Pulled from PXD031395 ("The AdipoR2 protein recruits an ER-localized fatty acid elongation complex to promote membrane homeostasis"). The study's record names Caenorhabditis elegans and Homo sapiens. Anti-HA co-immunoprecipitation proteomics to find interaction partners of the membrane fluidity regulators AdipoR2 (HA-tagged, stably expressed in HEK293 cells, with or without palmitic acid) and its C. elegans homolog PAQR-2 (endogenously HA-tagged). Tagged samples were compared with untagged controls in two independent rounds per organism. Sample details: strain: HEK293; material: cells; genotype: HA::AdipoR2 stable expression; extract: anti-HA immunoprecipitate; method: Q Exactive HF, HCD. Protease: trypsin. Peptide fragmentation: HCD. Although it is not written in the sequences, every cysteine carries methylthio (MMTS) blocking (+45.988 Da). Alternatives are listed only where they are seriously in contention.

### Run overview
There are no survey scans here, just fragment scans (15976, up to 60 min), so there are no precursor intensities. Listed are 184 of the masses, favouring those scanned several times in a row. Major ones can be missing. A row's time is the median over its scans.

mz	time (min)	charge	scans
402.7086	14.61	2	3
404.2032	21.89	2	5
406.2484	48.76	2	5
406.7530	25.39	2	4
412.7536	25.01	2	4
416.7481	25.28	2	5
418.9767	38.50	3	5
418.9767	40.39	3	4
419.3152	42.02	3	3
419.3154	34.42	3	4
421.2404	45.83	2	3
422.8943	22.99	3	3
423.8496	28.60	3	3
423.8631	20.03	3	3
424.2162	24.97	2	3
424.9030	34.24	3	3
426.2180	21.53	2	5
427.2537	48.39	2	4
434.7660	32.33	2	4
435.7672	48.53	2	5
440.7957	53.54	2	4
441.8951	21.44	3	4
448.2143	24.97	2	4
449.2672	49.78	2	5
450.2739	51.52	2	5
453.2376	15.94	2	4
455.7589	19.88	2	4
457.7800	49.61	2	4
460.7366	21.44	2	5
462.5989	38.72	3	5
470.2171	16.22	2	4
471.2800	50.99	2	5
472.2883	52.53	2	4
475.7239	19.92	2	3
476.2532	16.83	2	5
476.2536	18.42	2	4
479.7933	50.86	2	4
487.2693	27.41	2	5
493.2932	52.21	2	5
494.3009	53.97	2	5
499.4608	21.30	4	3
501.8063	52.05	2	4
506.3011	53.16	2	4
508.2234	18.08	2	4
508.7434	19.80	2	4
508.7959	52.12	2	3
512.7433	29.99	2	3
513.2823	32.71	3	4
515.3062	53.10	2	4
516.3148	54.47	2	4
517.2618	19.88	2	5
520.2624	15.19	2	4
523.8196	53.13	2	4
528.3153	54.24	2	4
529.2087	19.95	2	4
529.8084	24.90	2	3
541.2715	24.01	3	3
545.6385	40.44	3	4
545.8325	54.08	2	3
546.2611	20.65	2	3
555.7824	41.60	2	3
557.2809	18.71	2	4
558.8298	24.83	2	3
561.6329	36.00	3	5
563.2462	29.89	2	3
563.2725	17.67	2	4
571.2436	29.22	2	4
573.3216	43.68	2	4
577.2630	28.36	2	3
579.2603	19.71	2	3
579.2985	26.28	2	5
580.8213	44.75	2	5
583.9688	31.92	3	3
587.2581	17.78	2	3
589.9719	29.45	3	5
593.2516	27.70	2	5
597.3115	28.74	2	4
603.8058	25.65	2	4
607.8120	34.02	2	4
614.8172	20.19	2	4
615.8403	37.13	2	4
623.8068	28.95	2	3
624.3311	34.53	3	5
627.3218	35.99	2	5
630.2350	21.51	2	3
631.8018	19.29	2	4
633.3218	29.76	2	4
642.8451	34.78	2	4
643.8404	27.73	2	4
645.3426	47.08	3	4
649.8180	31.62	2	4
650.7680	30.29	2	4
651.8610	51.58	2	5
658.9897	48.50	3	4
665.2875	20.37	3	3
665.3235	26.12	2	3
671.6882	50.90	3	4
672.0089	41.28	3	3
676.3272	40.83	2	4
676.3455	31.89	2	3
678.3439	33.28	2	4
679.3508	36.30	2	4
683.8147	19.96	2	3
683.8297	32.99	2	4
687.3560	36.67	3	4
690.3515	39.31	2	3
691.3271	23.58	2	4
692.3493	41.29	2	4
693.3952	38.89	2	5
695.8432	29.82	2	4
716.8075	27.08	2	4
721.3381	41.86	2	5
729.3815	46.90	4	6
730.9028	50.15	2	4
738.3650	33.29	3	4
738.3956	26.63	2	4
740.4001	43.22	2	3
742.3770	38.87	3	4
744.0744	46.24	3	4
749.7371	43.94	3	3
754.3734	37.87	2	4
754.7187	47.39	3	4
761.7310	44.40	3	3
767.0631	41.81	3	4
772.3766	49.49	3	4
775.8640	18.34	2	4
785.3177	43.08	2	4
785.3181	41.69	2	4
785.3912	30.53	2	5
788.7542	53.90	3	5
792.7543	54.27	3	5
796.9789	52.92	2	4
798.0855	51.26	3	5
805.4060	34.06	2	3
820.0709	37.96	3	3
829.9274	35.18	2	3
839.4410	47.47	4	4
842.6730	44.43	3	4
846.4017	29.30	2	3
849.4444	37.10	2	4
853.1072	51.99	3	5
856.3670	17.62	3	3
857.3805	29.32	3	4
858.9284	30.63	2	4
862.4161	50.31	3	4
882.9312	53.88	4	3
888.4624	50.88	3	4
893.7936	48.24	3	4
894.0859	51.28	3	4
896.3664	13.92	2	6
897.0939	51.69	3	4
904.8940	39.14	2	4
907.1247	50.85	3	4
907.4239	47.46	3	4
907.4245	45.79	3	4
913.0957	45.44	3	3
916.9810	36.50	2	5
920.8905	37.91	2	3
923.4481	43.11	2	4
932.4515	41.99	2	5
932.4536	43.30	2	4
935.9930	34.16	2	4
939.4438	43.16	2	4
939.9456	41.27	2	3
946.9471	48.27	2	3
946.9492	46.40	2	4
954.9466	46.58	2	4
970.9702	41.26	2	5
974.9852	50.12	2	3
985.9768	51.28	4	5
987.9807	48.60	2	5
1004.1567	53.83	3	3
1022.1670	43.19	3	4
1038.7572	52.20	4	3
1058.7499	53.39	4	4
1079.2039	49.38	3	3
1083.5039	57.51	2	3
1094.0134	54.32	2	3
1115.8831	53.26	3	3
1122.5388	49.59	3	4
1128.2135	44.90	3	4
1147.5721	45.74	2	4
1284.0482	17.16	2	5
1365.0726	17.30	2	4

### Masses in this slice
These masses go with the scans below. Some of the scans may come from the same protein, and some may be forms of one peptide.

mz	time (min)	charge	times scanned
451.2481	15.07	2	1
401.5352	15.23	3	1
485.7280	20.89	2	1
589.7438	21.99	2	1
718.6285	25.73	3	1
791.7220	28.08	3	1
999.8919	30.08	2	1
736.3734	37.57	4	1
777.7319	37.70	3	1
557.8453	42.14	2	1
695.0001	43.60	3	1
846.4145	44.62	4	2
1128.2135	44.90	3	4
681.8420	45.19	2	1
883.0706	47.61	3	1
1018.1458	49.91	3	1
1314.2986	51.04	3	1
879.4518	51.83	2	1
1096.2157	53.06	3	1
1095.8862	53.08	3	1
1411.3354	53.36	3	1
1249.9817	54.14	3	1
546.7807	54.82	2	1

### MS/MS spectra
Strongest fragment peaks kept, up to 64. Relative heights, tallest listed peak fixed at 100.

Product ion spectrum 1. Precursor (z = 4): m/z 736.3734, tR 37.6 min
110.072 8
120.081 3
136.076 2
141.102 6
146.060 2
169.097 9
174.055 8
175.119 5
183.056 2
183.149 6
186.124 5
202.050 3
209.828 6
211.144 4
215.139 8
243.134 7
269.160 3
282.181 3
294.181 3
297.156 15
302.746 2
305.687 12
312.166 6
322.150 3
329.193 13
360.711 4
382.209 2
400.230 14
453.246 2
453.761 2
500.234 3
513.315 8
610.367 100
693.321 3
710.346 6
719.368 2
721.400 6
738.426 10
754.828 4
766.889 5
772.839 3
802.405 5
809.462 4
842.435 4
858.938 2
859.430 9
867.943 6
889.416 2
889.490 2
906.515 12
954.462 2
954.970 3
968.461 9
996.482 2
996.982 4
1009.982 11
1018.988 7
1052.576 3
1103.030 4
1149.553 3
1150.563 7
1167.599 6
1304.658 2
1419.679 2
Rank 1: LEQEVSRPIDHDLANW(diox)TPAQPLAPGR
How sure: high
From: Breast cancer anti-estrogen resistance protein 1 (BCAR1, P56945)
Annotation: y1 = 175.12, y3 = 329.19, y4 = 400.23, y5 = 513.32, y6 = 610.37, y6++ = 305.69, y7 = 738.43, y8 = 809.46, y9 = 906.52, y9++ = 453.76, b2 = 243.13, b4 = 500.23, b7 = 842.44, b9 = 1052.58, b10 = 1167.60, b11 = 1304.66, b12 = 1419.68, b12++ = 710.35, b13++ = 766.89, b14++ = 802.41, b15++ = 859.43, b16++ = 968.46, b17++ = 1018.99, b19++ = 1103.03, y3-NH3 = 312.17, y7-NH3 = 721.40, y9-NH3 = 889.49, b10-NH3 = 1150.56, b17-H2O++ = 1009.98, a2 = 215.14, internal-PA-CO = 141.10, internal-PA = 169.10, internal-PI-CO = 183.15, internal-PI = 211.14, internal-PLA = 282.18, internal-PAQ = 297.16, immonium H = 110.07

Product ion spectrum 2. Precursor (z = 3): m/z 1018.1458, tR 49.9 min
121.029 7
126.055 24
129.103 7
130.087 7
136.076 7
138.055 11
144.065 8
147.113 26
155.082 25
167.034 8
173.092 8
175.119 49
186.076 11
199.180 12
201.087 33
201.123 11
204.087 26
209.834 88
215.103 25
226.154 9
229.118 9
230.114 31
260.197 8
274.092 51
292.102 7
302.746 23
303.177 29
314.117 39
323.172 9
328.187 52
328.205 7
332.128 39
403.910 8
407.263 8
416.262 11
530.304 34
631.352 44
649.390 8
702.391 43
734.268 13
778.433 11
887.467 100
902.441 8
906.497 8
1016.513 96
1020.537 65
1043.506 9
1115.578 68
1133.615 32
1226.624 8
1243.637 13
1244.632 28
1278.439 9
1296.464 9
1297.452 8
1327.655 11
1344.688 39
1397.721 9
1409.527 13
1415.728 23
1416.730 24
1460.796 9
Rank 1: EAMCPGVSGEDSSLLLATQVEGQATNLQR selected as M+2
How sure: very high
From: Junction plakoglobin (JUP, P14923)
Annotation: y1 = 175.12, y2 = 303.18, y3 = 416.26, y4 = 530.30, y5 = 631.35, y6 = 702.39, y8 = 887.47, y9 = 1016.51, y10 = 1115.58, y11 = 1243.64, y12 = 1344.69, y13 = 1415.73, b2 = 201.09, b3 = 332.13, b7 = 734.27, b13 = 1296.46, b14 = 1409.53, y12-NH3 = 1327.66, y13-H2O = 1397.72, b3-H2O = 314.12, b13-H2O = 1278.44, a2 = 173.09, internal-PG = 155.08, internal-SL = 201.12, internal-VE = 229.12, internal-TQ = 230.11, y11 isotope = 1244.63, y13 isotope = 1416.73

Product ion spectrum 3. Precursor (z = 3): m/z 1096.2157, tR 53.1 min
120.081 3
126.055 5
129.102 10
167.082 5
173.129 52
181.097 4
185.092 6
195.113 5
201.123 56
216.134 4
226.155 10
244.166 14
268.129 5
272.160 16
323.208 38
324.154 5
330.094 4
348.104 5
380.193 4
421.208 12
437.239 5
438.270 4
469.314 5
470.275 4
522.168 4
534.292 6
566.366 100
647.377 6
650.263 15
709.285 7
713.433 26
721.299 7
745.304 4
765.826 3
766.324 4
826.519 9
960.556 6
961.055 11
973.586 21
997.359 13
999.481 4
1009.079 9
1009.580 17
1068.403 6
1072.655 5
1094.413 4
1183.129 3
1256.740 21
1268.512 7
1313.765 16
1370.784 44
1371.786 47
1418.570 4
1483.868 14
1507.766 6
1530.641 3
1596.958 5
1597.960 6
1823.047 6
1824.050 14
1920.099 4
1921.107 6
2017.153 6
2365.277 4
Rank 1: TVAPSTCSKPTCPPPELLGGPSVFIFPPKPK selected as M+2
How sure: high
Annotation: y2 = 244.17, y4 = 469.31, y5 = 566.37, y6 = 713.43, y7 = 826.52, y8 = 973.59, y9 = 1072.66, y11 = 1256.74, y12 = 1313.77, y13 = 1370.78, y14 = 1483.87, y15 = 1596.96, y17 = 1823.05, y18 = 1920.10, y18++ = 960.56, y19 = 2017.15, y19++ = 1009.08, b2 = 201.12, b3 = 272.16, b12 = 1268.51, y1-H2O = 129.10, y2-H2O = 226.16, a2 = 173.13, internal-PS-H2O = 167.08, internal-PS = 185.09, internal-PP = 195.11, internal-SK = 216.13, internal-PPK = 323.21, internal-PPE = 324.15, internal-PTC-H2O = 330.09, internal-PTC = 348.10, internal-PPPE = 421.21, internal-PPEL = 437.24, internal-FPPK = 470.28, internal-PSTCS = 522.17, internal-PPPEL = 534.29, internal-PPPELL = 647.38, internal-PSTCSK = 650.26, immonium F = 120.08, y18++ isotope = 961.06, y19++ isotope = 1009.58, y13 isotope = 1371.79, y15 isotope = 1597.96, y17 isotope = 1824.05, y18 isotope = 1921.11

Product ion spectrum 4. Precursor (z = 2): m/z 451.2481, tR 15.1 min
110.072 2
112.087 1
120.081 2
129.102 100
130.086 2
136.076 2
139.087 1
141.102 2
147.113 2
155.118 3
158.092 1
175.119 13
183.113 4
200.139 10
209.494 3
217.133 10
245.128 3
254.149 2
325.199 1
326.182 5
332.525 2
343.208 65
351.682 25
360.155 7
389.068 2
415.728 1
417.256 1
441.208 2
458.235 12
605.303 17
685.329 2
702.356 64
Rank 1: AKPFDPAR
How sure: very high
From: Breast cancer anti-estrogen resistance protein 1 (BCAR1, P56945)
Annotation: y1 = 175.12, y3 = 343.21, y4 = 458.24, y5 = 605.30, y6 = 702.36, y6++ = 351.68, y7++ = 415.73, b2 = 200.14, y1-NH3 = 158.09, y3-H2O = 325.20, y3-NH3 = 326.18, y4-NH3 = 441.21, y6-NH3 = 685.33, b2-NH3 = 183.11, internal-PF-CO = 217.13, internal-PF = 245.13, internal-PFD = 360.16, immonium R-NH3 = 112.09, immonium F = 120.08

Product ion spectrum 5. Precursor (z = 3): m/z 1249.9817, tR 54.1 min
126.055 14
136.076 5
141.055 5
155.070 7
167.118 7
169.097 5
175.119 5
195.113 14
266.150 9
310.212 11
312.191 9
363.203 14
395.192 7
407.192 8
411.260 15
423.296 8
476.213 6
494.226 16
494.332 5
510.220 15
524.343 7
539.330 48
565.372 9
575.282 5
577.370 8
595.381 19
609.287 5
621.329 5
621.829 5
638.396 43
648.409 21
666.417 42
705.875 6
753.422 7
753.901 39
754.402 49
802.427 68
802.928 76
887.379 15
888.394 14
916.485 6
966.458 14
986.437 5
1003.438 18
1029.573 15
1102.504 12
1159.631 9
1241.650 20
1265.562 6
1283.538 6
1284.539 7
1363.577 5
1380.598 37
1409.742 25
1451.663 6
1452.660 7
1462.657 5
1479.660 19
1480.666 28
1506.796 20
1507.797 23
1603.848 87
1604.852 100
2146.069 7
Rank 1: TPLVLAAPPPDSPPAEDVYDVPPPAPDLYDVPPGLR
How sure: high
From: Breast cancer anti-estrogen resistance protein 1 (BCAR1, P56945)
Annotation: y1 = 175.12, y5 = 539.33, y6 = 638.40, y7 = 753.42, y8 = 916.49, y9 = 1029.57, y11 = 1241.65, y11++ = 621.33, y13 = 1409.74, y14 = 1506.80, y14++ = 753.90, y15 = 1603.85, y15++ = 802.43, b3 = 312.19, b4 = 411.26, b5 = 524.34, b6 = 595.38, b7 = 666.42, b12 = 1159.63, b6-H2O = 577.37, b7-H2O = 648.41, internal-PP-CO = 167.12, internal-AP = 169.10, internal-PP = 195.11, internal-APP = 266.15, internal-PLV = 310.21, internal-APPP = 363.20, internal-PPAE = 395.19, internal-PPPD = 407.19, internal-PLVL = 423.30, internal-PPPDS = 494.23, internal-PLVLA = 494.33, internal-PPAED = 510.22, internal-PLVLAA = 565.37, internal-PPPAPD = 575.28, internal-PPAEDV = 609.29, immonium Y = 136.08, y11++ isotope = 621.83, y14++ isotope = 754.40, y15++ isotope = 802.93, y14 isotope = 1507.80, y15 isotope = 1604.85

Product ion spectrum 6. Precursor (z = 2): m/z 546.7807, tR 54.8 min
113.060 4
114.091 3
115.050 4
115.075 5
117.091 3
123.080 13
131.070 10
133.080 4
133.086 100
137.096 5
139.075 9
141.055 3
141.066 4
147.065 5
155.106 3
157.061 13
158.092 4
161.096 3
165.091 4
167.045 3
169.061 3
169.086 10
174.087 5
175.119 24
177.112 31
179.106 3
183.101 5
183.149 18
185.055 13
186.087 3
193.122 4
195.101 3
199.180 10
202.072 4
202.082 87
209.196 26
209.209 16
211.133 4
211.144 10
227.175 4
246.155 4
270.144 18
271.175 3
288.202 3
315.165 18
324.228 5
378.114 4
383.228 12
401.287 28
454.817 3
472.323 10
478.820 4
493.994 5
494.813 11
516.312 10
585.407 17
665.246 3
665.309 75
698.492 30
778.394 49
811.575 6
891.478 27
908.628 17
Rank 1: SNLLCDLLR
How sure: very high
From: Breast cancer anti-estrogen resistance protein 1 (BCAR1, P56945)
Annotation: y1 = 175.12, y2 = 288.20, y3 = 401.29, y4 = 516.31, y5 = 665.31, y6 = 778.39, y7 = 891.48, b2 = 202.08, b3 = 315.17, y1-NH3 = 158.09, y2-NH3 = 271.18, b2-NH3 = 185.06, a2 = 174.09, internal-LL-CO = 199.18, internal-LL = 227.18, internal-LCD = 378.11

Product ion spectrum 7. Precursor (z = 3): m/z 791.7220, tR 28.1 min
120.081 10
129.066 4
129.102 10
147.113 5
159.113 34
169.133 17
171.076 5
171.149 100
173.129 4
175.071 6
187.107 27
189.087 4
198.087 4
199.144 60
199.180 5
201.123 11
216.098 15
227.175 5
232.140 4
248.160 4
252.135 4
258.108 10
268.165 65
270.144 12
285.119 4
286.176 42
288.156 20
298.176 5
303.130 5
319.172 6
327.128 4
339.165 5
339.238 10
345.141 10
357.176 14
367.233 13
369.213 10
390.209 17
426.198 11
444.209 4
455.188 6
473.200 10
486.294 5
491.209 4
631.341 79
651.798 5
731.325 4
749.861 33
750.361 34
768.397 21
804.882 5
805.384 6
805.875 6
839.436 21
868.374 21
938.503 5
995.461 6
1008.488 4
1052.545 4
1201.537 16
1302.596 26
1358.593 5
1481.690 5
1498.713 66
Rank 1: VVSVTSSSQPVTCNVAHPATNTK
How sure: very high
Annotation: y1 = 147.11, y2 = 248.16, y6 = 631.34, y7 = 768.40, y8 = 839.44, y9 = 938.50, y10 = 1052.55, y11 = 1201.54, y12 = 1302.60, y12++ = 651.80, y14 = 1498.71, y14++ = 749.86, b2 = 199.14, b3 = 286.18, b5 = 486.29, y1-H2O = 129.10, y14-NH3 = 1481.69, y15-H2O++ = 804.88, y15-NH3++ = 805.38, b3-H2O = 268.17, b4-H2O = 367.23, a2 = 171.15, internal-VS-CO = 159.11, internal-TS-H2O = 171.08, internal-VT-CO = 173.13, internal-SS = 175.07, internal-VS = 187.11, internal-TS = 189.09, internal-SQ-H2O = 198.09, internal-VT = 201.12, internal-SQ = 216.10, internal-PAT-H2O = 252.14, internal-PAT = 270.14, internal-SSQ-H2O = 285.12, internal-SVT = 288.16, internal-PVT = 298.18, internal-SSQ = 303.13, y14++ isotope = 750.36

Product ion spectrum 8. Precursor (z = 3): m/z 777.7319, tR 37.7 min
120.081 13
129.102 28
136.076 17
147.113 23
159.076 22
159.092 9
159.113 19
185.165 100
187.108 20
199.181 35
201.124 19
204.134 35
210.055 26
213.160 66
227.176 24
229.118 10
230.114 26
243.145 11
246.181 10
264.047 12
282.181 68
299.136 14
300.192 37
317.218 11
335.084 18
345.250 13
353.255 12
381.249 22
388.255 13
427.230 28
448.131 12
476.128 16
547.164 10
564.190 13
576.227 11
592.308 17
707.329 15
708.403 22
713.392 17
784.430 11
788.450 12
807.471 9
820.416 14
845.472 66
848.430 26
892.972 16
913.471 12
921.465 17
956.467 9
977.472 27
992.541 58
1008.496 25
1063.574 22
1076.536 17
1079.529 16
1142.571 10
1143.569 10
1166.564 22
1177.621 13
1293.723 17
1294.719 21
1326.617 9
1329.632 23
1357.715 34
Rank 1: VLSVCPSNKPAIVEAGGM(ox)QALGK
How sure: very high
From: Junction plakoglobin (JUP, P14923)
Annotation: y1 = 147.11, y2 = 204.13, y3 = 317.22, y3++ = 159.11, y4 = 388.26, y9 = 848.43, y10 = 977.47, y11 = 1076.54, y14 = 1357.72, b2 = 213.16, b3 = 300.19, b11 = 1142.57, y1-H2O = 129.10, y2-NH3 = 187.11, y8-CH4SO = 713.39, y9-CH4SO = 784.43, y10-CH4SO = 913.47, y14-CH4SO = 1293.72, b3-H2O = 282.18, b4-H2O = 381.25, b9-H2O = 956.47, a2 = 185.17, internal-PSN = 299.14, internal-PSNK = 427.23, internal-CPSN = 448.13, b11 isotope = 1143.57, y14-CH4SO isotope = 1294.72

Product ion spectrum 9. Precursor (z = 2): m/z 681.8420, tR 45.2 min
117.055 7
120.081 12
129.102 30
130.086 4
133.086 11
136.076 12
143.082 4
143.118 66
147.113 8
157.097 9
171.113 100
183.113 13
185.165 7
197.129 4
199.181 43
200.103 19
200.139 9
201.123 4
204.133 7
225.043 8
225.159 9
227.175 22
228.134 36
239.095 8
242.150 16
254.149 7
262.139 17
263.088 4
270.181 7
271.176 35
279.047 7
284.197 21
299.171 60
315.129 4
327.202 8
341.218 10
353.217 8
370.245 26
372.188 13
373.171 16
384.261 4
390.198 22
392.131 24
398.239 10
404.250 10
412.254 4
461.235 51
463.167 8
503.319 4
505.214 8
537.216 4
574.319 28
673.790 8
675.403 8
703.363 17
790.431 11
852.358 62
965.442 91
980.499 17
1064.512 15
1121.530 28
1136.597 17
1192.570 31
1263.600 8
Rank 1: VAAGVLCELAQDK
How sure: very high
From: Junction plakoglobin (JUP, P14923) (or a close relative)
Annotation: y1 = 147.11, y2 = 262.14, y3 = 390.20, y4 = 461.24, y5 = 574.32, y6 = 703.36, y7 = 852.36, y8 = 965.44, y9 = 1064.51, y10 = 1121.53, y11 = 1192.57, y12 = 1263.60, b2 = 171.11, b3 = 242.15, b4 = 299.17, b5 = 398.24, y1-H2O = 129.10, y1-NH3 = 130.09, y3-H2O = 372.19, y3-NH3 = 373.17, a2 = 143.12, a4 = 271.18, a5 = 370.25, internal-AA = 143.08, internal-GV = 157.10, internal-AQ = 200.10, internal-AGV = 228.13, internal-LC = 263.09, internal-GVL = 270.18, internal-CE = 279.05, internal-AQD = 315.13, internal-AGVL = 341.22, internal-LCE = 392.13, internal-CELA = 463.17, internal-LCEL = 505.21

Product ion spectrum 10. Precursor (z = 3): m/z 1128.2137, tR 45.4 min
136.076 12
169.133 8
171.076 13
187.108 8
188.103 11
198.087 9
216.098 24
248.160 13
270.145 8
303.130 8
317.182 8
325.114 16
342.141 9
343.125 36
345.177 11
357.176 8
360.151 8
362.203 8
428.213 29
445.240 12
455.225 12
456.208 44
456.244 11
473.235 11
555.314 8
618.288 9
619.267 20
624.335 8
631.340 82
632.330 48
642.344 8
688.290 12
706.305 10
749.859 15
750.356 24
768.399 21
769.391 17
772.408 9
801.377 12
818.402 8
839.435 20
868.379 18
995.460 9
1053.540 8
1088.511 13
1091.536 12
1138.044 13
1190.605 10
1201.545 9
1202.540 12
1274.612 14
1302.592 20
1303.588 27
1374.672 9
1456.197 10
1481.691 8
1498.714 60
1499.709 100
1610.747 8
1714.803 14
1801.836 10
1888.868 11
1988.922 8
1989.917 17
Against scan 7, this peptide measures about 1009.48 Da heavier. The peaks in common include that scan's y2, y6, y7, y8, y11, y12, y14 and y14++.
Rank 1: QSSGLYSLSSVVSVTSSSQPVTCNVAHPATNTK
How sure: high
Annotation: y2 = 248.16, y3 = 362.20, y6 = 631.34, y7 = 768.40, y8 = 839.44, y11 = 1201.55, y12 = 1302.59, y14 = 1498.71, y14++ = 749.86, y19 = 1988.92, b2 = 216.10, b3 = 303.13, b4 = 360.15, b5 = 473.24, y3-NH3 = 345.18, y4-H2O = 445.24, y14-NH3 = 1481.69, b2-H2O = 198.09, b4-H2O = 342.14, b4-NH3 = 343.13, b5-H2O = 455.23, b5-NH3 = 456.21, b6-H2O = 618.29, b6-NH3 = 619.27, b7-NH3 = 706.31, b8-H2O = 818.40, b11-H2O = 1091.54, b12-H2O = 1190.61, a2 = 188.10, internal-SV = 187.11, internal-PAT = 270.15, immonium Y = 136.08, y14++ isotope = 750.36, y11 isotope = 1202.54, y12 isotope = 1303.59, y14 isotope = 1499.71, y19 isotope = 1989.92

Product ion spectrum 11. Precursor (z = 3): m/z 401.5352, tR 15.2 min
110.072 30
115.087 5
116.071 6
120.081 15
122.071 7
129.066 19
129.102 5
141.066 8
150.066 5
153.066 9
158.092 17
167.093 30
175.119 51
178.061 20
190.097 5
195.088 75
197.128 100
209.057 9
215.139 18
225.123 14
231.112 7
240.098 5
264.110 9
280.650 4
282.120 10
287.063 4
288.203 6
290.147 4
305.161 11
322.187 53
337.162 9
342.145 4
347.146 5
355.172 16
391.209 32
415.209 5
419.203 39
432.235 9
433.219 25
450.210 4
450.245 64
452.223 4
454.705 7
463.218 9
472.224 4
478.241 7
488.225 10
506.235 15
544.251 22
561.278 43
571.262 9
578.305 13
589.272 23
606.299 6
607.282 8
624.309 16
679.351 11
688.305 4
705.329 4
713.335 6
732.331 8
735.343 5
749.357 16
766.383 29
Rank 1: ELGHSTQQFR
How sure: very high
From: Breast cancer anti-estrogen resistance protein 1 (BCAR1, P56945)
Annotation: y1 = 175.12, y2 = 322.19, y3 = 450.25, y4 = 578.31, y5 = 679.35, y6 = 766.38, y7++ = 452.22, y1-NH3 = 158.09, y2-NH3 = 305.16, y3-H2O = 432.24, y3-NH3 = 433.22, y4-NH3 = 561.28, y6-NH3 = 749.36, y8-NH3++ = 472.22, b2-H2O = 225.12, b4-H2O = 419.20, b5-H2O = 506.24, b6-H2O = 607.28, b7-H2O = 735.34, a2 = 215.14, internal-GH-CO = 167.09, internal-GH = 195.09, internal-GHS-H2O = 264.11, internal-GHS = 282.12, immonium H = 110.07, immonium F = 120.08

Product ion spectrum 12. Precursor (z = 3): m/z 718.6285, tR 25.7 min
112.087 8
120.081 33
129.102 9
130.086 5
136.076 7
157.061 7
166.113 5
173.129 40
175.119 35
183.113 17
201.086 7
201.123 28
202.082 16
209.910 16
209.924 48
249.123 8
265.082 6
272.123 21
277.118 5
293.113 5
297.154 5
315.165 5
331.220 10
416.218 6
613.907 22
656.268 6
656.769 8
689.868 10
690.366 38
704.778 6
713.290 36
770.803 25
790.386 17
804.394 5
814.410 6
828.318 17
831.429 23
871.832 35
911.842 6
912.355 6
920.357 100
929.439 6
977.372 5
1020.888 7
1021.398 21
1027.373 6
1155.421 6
Rank 1: ISNPSDDNSCEDLEEERR
How sure: very high
From: Protein-L-isoaspartate O-methyltransferase domain-containing protein 2 (PCMTD2, Q9NV79)
Annotation: y1 = 175.12, y2 = 331.22, y2++ = 166.11, y6 = 831.43, y6++ = 416.22, y10++ = 656.27, y11++ = 713.29, y12++ = 770.80, y13++ = 828.32, y14++ = 871.83, y15++ = 920.36, y15+++ = 613.91, y16++ = 977.37, y17++ = 1020.89, b2 = 201.12, b3 = 315.17, y6-NH3 = 814.41, y7-NH3 = 929.44, y11-NH3++ = 704.78, y15-NH3++ = 911.84, b2-H2O = 183.11, b3-H2O = 297.15, a2 = 173.13, internal-SN = 202.08, immonium R-NH3 = 112.09, y10++ isotope = 656.77

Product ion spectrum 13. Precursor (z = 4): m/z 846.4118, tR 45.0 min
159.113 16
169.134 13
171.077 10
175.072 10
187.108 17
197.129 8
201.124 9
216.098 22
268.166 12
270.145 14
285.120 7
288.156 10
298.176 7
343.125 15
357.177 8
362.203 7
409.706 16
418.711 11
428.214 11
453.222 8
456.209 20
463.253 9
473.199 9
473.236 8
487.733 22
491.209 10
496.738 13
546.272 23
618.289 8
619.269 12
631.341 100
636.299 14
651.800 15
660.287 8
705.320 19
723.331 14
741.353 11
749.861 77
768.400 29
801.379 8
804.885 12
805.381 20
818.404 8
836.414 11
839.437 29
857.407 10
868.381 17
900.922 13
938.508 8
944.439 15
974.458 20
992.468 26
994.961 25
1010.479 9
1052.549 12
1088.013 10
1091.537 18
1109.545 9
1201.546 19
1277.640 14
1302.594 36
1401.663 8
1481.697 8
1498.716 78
Same neutral mass as scan 10, at another charge and at about the same time. The peaks in common include that scan's y3, y6, y7, y8, y11, y12, y14 and y14++.
Rank 1: QSSGLYSLSSVVSVTSSSQPVTCNVAHPATNTK
How sure: very high
Annotation: y3 = 362.20, y4 = 463.25, y6 = 631.34, y7 = 768.40, y8 = 839.44, y9 = 938.51, y10 = 1052.55, y11 = 1201.55, y12 = 1302.59, y12++ = 651.80, y13 = 1401.66, y14 = 1498.72, y14++ = 749.86, y16++ = 857.41, y17++ = 900.92, y18++ = 944.44, y19++ = 994.96, y21++ = 1088.01, b2 = 216.10, b5 = 473.24, b6 = 636.30, b7 = 723.33, b8 = 836.41, b10 = 1010.48, b11 = 1109.55, y14-NH3 = 1481.70, y14-NH3++ = 741.35, y15-H2O++ = 804.89, y15-NH3++ = 805.38, b3-H2O = 285.12, b4-NH3 = 343.13, b5-NH3 = 456.21, b6-H2O = 618.29, b6-NH3 = 619.27, b7-H2O = 705.32, b8-H2O = 818.40, b10-H2O = 992.47, b11-H2O = 1091.54, b13-H2O = 1277.64, internal-SV-CO = 159.11, internal-PV-CO = 169.13, internal-SS = 175.07, internal-SV = 187.11, internal-PV = 197.13, internal-SL = 201.12, internal-PAT = 270.15, internal-SLS = 288.16, internal-PVT = 298.18, internal-PVTCNV = 660.29

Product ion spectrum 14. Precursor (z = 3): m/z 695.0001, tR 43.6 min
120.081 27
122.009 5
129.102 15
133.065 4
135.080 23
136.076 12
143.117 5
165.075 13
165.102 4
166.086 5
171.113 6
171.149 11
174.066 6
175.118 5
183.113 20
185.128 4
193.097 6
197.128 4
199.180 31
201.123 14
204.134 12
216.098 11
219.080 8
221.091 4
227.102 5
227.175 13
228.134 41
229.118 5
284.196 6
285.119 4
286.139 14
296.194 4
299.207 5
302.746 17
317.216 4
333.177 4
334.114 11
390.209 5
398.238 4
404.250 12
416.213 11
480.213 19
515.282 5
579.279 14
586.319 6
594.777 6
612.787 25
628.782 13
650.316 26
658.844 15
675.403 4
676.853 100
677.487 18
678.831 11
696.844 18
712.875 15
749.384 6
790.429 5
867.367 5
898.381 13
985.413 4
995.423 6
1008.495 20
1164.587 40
Rank 1: GAVVGIDLGTTNSCVAVM(ox)EGK
How sure: high
From: Stress-70 protein, mitochondrial (HSPA9, P38646)
Annotation: y2 = 204.13, y3 = 333.18, y4 = 480.21, y5 = 579.28, y6 = 650.32, y7 = 749.38, y8 = 898.38, y9 = 985.41, b3 = 228.13, y1-H2O = 129.10, y4-CH4SO = 416.21, y5-CH4SO = 515.28, y6-CH4SO = 586.32

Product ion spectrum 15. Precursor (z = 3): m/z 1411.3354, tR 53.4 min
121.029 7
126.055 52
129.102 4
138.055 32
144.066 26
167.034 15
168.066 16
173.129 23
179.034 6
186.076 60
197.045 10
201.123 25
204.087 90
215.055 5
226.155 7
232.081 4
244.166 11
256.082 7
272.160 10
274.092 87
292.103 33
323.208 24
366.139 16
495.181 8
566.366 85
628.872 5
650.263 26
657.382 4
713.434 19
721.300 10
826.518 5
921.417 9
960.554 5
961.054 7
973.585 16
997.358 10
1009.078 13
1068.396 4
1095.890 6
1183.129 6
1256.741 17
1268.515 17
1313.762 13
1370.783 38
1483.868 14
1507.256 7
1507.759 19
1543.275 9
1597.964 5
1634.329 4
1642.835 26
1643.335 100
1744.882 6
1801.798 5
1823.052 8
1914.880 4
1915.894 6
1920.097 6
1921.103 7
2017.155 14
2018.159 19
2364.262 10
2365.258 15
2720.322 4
Rank 1: TVAPSTCSKPTCPPPELLGGPSVFIFPPKPK plus O-linked sugar of composition HexNAc1Hex1NeuAc2 (+947.323 Da), site not determined
How sure: high
Annotation: y2 = 244.17, y5 = 566.37, y6 = 713.43, y7 = 826.52, y8 = 973.59, y11 = 1256.74, y11++ = 628.87, y12 = 1313.76, y12++ = 657.38, y13 = 1370.78, y14 = 1483.87, y17 = 1823.05, y18 = 1920.10, y18++ = 960.55, y19 = 2017.16, y19++ = 1009.08, y22 = 2364.26, y28++ = 1507.26, b2 = 201.12, b3 = 272.16, b9 = 921.42, b12 = 1268.52, b17 = 1801.80, b18 = 1914.88, y1-H2O = 129.10, y2-H2O = 226.16, a2 = 173.13, oxonium HexNAc fragment = 138.06, oxonium HexNAc fragment = 144.07, oxonium HexNAc-2H2O = 168.07, oxonium HexNAc-H2O = 186.08, oxonium HexNAc = 204.09, oxonium NeuAc-H2O = 274.09, oxonium NeuAc = 292.10, oxonium HexHexNAc = 366.14, Y0++ = 1642.84, internal-PPK = 323.21, internal-PSTCSK = 650.26, y18++ isotope = 961.05, y28++ isotope = 1507.76, b18 isotope = 1915.89, y18 isotope = 1921.10, y19 isotope = 2018.16, y22 isotope = 2365.26

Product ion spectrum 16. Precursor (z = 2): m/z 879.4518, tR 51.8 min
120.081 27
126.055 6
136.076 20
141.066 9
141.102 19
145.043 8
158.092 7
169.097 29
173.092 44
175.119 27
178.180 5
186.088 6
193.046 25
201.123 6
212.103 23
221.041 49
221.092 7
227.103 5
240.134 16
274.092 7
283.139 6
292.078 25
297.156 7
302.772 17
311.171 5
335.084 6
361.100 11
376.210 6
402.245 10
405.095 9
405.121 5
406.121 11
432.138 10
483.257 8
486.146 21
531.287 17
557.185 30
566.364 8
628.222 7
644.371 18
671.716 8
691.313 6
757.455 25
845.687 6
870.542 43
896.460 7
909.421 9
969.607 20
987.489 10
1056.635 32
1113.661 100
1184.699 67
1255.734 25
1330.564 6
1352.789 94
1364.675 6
Rank 1: ACANPAAGSVILLENLR
How sure: very high
From: Phosphoglycerate kinase 1 (PGK1, P00558)
Annotation: y1 = 175.12, y3 = 402.25, y4 = 531.29, y5 = 644.37, y6 = 757.46, y7 = 870.54, y8 = 969.61, y9 = 1056.64, y10 = 1113.66, y11 = 1184.70, y12 = 1255.73, y13 = 1352.79, b2 = 221.04, b3 = 292.08, b4 = 406.12, y1-NH3 = 158.09, b5-NH3 = 486.15, b6-NH3 = 557.19, b7-NH3 = 628.22, a2 = 193.05, internal-PA-CO = 141.10, internal-PA = 169.10, internal-AN = 186.09, internal-NP = 212.10, internal-PAA = 240.13, internal-ANP = 283.14, internal-PAAG = 297.16, internal-CAN = 335.08, internal-CANP = 432.14, internal-PAAGSV = 483.26

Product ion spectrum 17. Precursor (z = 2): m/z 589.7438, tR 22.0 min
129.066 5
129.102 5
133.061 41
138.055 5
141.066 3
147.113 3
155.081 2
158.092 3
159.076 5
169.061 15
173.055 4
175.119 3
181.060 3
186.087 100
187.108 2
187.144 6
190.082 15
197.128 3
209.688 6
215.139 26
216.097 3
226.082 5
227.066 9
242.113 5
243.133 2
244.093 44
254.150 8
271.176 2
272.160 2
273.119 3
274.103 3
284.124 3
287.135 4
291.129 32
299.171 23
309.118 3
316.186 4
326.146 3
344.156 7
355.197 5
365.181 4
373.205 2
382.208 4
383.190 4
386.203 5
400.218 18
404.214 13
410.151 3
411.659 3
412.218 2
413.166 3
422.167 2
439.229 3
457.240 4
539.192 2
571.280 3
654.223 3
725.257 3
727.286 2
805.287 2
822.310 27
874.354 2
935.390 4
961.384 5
Rank 1: DQLPADECNK
How sure: very high
From: Stress-70 protein, mitochondrial (HSPA9, P38646)
Annotation: y1 = 147.11, y3 = 410.15, y4 = 539.19, y5 = 654.22, y6 = 725.26, y7 = 822.31, y7++ = 411.66, y8 = 935.39, b2 = 244.09, y1-H2O = 129.10, y7-NH3 = 805.29, b2-H2O = 226.08, b2-NH3 = 227.07, a2 = 216.10, internal-PAD = 284.12, internal-PADE = 413.17

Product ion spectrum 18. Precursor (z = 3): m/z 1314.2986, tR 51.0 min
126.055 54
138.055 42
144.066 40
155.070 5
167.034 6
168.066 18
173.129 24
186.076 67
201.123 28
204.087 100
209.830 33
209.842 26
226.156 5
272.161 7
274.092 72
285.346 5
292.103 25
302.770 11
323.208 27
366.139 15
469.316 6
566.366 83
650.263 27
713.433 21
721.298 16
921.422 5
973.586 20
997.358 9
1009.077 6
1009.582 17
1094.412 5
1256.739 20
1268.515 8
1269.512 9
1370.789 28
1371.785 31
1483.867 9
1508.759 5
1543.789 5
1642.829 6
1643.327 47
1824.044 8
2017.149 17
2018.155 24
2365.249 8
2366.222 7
Rank 1: unidentified

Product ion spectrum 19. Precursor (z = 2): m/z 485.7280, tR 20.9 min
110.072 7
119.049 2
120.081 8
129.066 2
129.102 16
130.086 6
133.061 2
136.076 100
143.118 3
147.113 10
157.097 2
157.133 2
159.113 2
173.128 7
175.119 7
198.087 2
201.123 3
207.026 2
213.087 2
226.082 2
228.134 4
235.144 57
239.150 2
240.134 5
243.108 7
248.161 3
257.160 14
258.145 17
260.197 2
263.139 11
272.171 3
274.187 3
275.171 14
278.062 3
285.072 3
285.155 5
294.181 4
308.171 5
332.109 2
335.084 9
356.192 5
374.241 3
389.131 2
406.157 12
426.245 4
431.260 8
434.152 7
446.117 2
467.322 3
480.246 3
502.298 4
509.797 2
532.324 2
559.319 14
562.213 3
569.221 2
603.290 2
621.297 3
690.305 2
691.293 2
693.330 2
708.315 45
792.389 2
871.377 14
Rank 1: VYCGAGVQK
How sure: very high
From: Protein-L-isoaspartate O-methyltransferase domain-containing protein 2 (PCMTD2, Q9NV79)
Annotation: y1 = 147.11, y2 = 275.17, y3 = 374.24, y4 = 431.26, y5 = 502.30, y6 = 559.32, y7 = 708.32, y8 = 871.38, b2 = 263.14, y1-H2O = 129.10, y1-NH3 = 130.09, y2-H2O = 257.16, y2-NH3 = 258.15, y7-NH3 = 691.29, a2 = 235.14, internal-GA = 129.07, internal-GV = 157.10, internal-CG = 207.03, internal-VQ = 228.13, internal-CGA = 278.06, internal-GVQ = 285.16, internal-CGAG = 335.08, internal-AGVQ = 356.19, immonium Y = 136.08

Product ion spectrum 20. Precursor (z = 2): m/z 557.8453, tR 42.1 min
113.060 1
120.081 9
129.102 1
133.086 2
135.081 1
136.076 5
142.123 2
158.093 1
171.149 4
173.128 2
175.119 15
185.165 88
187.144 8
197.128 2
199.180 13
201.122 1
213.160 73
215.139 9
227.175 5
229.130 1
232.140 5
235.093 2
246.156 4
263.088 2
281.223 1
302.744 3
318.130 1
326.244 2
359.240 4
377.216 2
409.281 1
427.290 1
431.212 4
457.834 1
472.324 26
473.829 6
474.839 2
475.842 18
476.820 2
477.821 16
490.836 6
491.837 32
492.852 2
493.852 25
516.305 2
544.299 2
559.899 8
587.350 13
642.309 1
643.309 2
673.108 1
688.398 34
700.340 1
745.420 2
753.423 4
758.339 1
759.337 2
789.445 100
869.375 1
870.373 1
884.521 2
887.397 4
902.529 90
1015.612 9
Rank 1: VLITTDLLAR
How sure: moderate
Could also be: VLITTDILAR (very low)
Leucine and isoleucine cannot be told apart here.
From: Eukaryotic initiation factor 4A-I (EIF4A1, P60842) (or a close relative)
Annotation for the leading candidate: y1 = 175.12, y2 = 246.16, y3 = 359.24, y4 = 472.32, y5 = 587.35, y6 = 688.40, y7 = 789.45, y8 = 902.53, y9 = 1015.61, b2 = 213.16, b3 = 326.24, b4 = 427.29, y1-NH3 = 158.09, y2-NH3 = 229.13, y8-H2O = 884.52, b4-H2O = 409.28, a2 = 185.17, internal-IT-CO = 187.14, internal-IT-H2O = 197.13, internal-LI-CO = 199.18, internal-IT = 215.14, internal-LI = 227.18, internal-TTD = 318.13, internal-ITTD = 431.21

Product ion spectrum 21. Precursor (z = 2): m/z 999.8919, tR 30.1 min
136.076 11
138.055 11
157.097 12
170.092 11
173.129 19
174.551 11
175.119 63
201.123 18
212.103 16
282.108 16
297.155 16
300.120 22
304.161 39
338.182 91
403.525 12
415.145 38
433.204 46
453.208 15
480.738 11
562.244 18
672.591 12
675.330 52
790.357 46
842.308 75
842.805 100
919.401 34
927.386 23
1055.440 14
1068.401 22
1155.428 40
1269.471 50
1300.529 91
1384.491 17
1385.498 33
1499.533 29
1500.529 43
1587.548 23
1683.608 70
Rank 1: ISNPSDDNSCEDLEEER selected as M+1
How sure: very high
From: Protein-L-isoaspartate O-methyltransferase domain-containing protein 2 (PCMTD2, Q9NV79)
Annotation: y1 = 175.12, y2 = 304.16, y3 = 433.20, y4 = 562.24, y5 = 675.33, y6 = 790.36, y7 = 919.40, y8 = 1068.40, y9 = 1155.43, y10 = 1269.47, y11 = 1384.49, y12 = 1499.53, y14 = 1683.61, y14++ = 842.31, b2 = 201.12, b3-H2O = 297.16, a2 = 173.13, internal-NP = 212.10, internal-PSD-H2O = 282.11, internal-PSD = 300.12, internal-PSDD = 415.15, y14++ isotope = 842.81, y11 isotope = 1385.50, y12 isotope = 1500.53

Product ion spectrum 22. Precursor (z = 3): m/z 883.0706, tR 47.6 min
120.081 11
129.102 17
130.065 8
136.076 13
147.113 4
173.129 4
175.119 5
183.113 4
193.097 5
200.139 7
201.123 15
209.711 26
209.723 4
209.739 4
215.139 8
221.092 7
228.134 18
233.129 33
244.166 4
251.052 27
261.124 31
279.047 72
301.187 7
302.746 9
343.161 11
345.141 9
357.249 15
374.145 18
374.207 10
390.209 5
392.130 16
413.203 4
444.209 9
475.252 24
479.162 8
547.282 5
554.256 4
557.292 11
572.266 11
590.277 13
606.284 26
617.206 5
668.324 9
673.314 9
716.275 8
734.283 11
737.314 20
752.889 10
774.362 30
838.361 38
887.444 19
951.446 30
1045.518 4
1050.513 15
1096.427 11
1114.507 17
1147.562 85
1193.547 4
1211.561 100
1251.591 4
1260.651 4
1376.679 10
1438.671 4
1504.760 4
Rank 1: CELSSSVQTDINLPYLTM(ox)DSSGPK
How sure: very high
From: Stress-70 protein, mitochondrial (HSPA9, P38646)
Annotation: y1 = 147.11, y2 = 244.17, y3 = 301.19, y5 = 475.25, y6 = 590.28, y7 = 737.31, y8 = 838.36, y9 = 951.45, y10 = 1114.51, y11 = 1211.56, y11++ = 606.28, b2 = 279.05, b3 = 392.13, b4 = 479.16, b10 = 1096.43, y1-H2O = 129.10, y6-H2O = 572.27, y7-CH4SO = 673.31, y8-CH4SO = 774.36, y9-CH4SO = 887.44, y10-CH4SO = 1050.51, y11-CH4SO = 1147.56, y11-H2O = 1193.55, y12-CH4SO = 1260.65, b7-H2O = 734.28, a2 = 251.05, internal-LS-CO = 173.13, internal-LS-H2O = 183.11, internal-VQ-CO = 200.14, internal-LS = 201.12, internal-LT = 215.14, internal-VQ = 228.13, internal-PY-CO = 233.13, internal-PY = 261.12, internal-DIN = 343.16, internal-QTD = 345.14, internal-LPY = 374.21, internal-VQTD = 444.21, immonium Y = 136.08

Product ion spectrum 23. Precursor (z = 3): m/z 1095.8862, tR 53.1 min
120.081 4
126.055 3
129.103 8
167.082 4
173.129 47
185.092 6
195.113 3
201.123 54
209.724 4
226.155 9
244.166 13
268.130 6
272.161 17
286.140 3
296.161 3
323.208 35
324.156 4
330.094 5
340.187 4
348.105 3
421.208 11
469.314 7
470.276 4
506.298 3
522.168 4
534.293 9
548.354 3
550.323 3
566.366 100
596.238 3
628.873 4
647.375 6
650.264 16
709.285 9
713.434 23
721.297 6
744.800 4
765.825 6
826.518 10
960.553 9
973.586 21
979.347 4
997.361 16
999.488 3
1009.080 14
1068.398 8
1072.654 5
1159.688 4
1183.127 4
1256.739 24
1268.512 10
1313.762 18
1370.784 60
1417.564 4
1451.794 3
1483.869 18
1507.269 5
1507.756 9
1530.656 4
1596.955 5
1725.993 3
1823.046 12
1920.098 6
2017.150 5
Rank 1: TVAPSTCSKPTCPPPELLGGPSVFIFPPKPK selected as M+1
How sure: high
Annotation: y2 = 244.17, y4 = 469.31, y5 = 566.37, y6 = 713.43, y7 = 826.52, y8 = 973.59, y9 = 1072.65, y10 = 1159.69, y11 = 1256.74, y11++ = 628.87, y12 = 1313.76, y13 = 1370.78, y14 = 1483.87, y15 = 1596.96, y16 = 1725.99, y17 = 1823.05, y18 = 1920.10, y18++ = 960.55, y19 = 2017.15, y19++ = 1009.08, y28++ = 1507.27, b2 = 201.12, b3 = 272.16, b12 = 1268.51, y1-H2O = 129.10, y2-H2O = 226.16, a2 = 173.13, internal-PS-H2O = 167.08, internal-PS = 185.09, internal-PP = 195.11, internal-PST-H2O = 268.13, internal-PST = 286.14, internal-PPK = 323.21, internal-PPE = 324.16, internal-PTC-H2O = 330.09, internal-PEL = 340.19, internal-PTC = 348.11, internal-PPPE = 421.21, internal-FPPK = 470.28, internal-PSTCS = 522.17, internal-PPPEL = 534.29, internal-PPELL = 550.32, internal-PPPELL = 647.38, internal-PSTCSK = 650.26, immonium F = 120.08

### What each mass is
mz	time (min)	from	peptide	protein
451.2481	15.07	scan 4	AKPFDPAR	BCAR1
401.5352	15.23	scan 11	ELGHSTQQFR	BCAR1
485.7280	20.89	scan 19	VYCGAGVQK	PCMTD2
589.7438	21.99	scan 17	DQLPADECNK	HSPA9
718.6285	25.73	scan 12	ISNPSDDNSCEDLEEERR	PCMTD2
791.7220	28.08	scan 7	VVSVTSSSQPVTCNVAHPATNTK	-
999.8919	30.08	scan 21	ISNPSDDNSCEDLEEER selected as M+1	PCMTD2
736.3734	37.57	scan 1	LEQEVSRPIDHDLANW(diox)TPAQPLAPGR	BCAR1
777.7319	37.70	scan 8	VLSVCPSNKPAIVEAGGM(ox)QALGK	JUP
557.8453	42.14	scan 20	VLITTDLLAR (I or L uncertain)	EIF4A1 (or a close relative)
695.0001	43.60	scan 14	GAVVGIDLGTTNSCVAVM(ox)EGK	HSPA9
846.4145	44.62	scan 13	QSSGLYSLSSVVSVTSSSQPVTCNVAHPATNTK	-
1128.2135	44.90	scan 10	QSSGLYSLSSVVSVTSSSQPVTCNVAHPATNTK	-
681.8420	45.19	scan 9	VAAGVLCELAQDK	JUP (or a close relative)
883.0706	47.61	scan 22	CELSSSVQTDINLPYLTM(ox)DSSGPK	HSPA9
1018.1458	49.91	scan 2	EAMCPGVSGEDSSLLLATQVEGQATNLQR selected as M+2	JUP
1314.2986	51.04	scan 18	not assigned	-
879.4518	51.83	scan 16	ACANPAAGSVILLENLR	PGK1
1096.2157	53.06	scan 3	TVAPSTCSKPTCPPPELLGGPSVFIFPPKPK selected as M+2	-
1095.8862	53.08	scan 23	TVAPSTCSKPTCPPPELLGGPSVFIFPPKPK selected as M+1	-
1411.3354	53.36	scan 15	TVAPSTCSKPTCPPPELLGGPSVFIFPPKPK + O-linked sugar of composition HexNAc1Hex1NeuAc2 (+947.323 Da) (site open)	-
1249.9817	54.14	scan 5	TPLVLAAPPPDSPPAEDVYDVPPPAPDLYDVPPGLR	BCAR1
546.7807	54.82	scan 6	SNLLCDLLR	BCAR1

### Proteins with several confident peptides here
- Scans 1, 4, 5, 6 and 11: 5 peptides of Breast cancer anti-estrogen resistance protein 1 (BCAR1, P56945). These scans cover residues 336-379, 707-732, 816-824 and 852-861 of its 870 residues.
- Scans 2, 8 and 9: 3 peptides of Junction plakoglobin (JUP, P14923). These scans cover residues 87-115, 337-359 and 603-615 of its 745 residues. 1 of the peptides could also come from a close relative.
- Scans 12, 19 and 21: 3 peptides of Protein-L-isoaspartate O-methyltransferase domain-containing protein 2 (PCMTD2, Q9NV79). These scans cover residues 163-171 and 302-319 of its 361 residues.
- Scans 14, 17 and 22: 3 peptides of Stress-70 protein, mitochondrial (HSPA9, P38646). These scans cover residues 53-73, 317-340 and 601-610 of its 679 residues.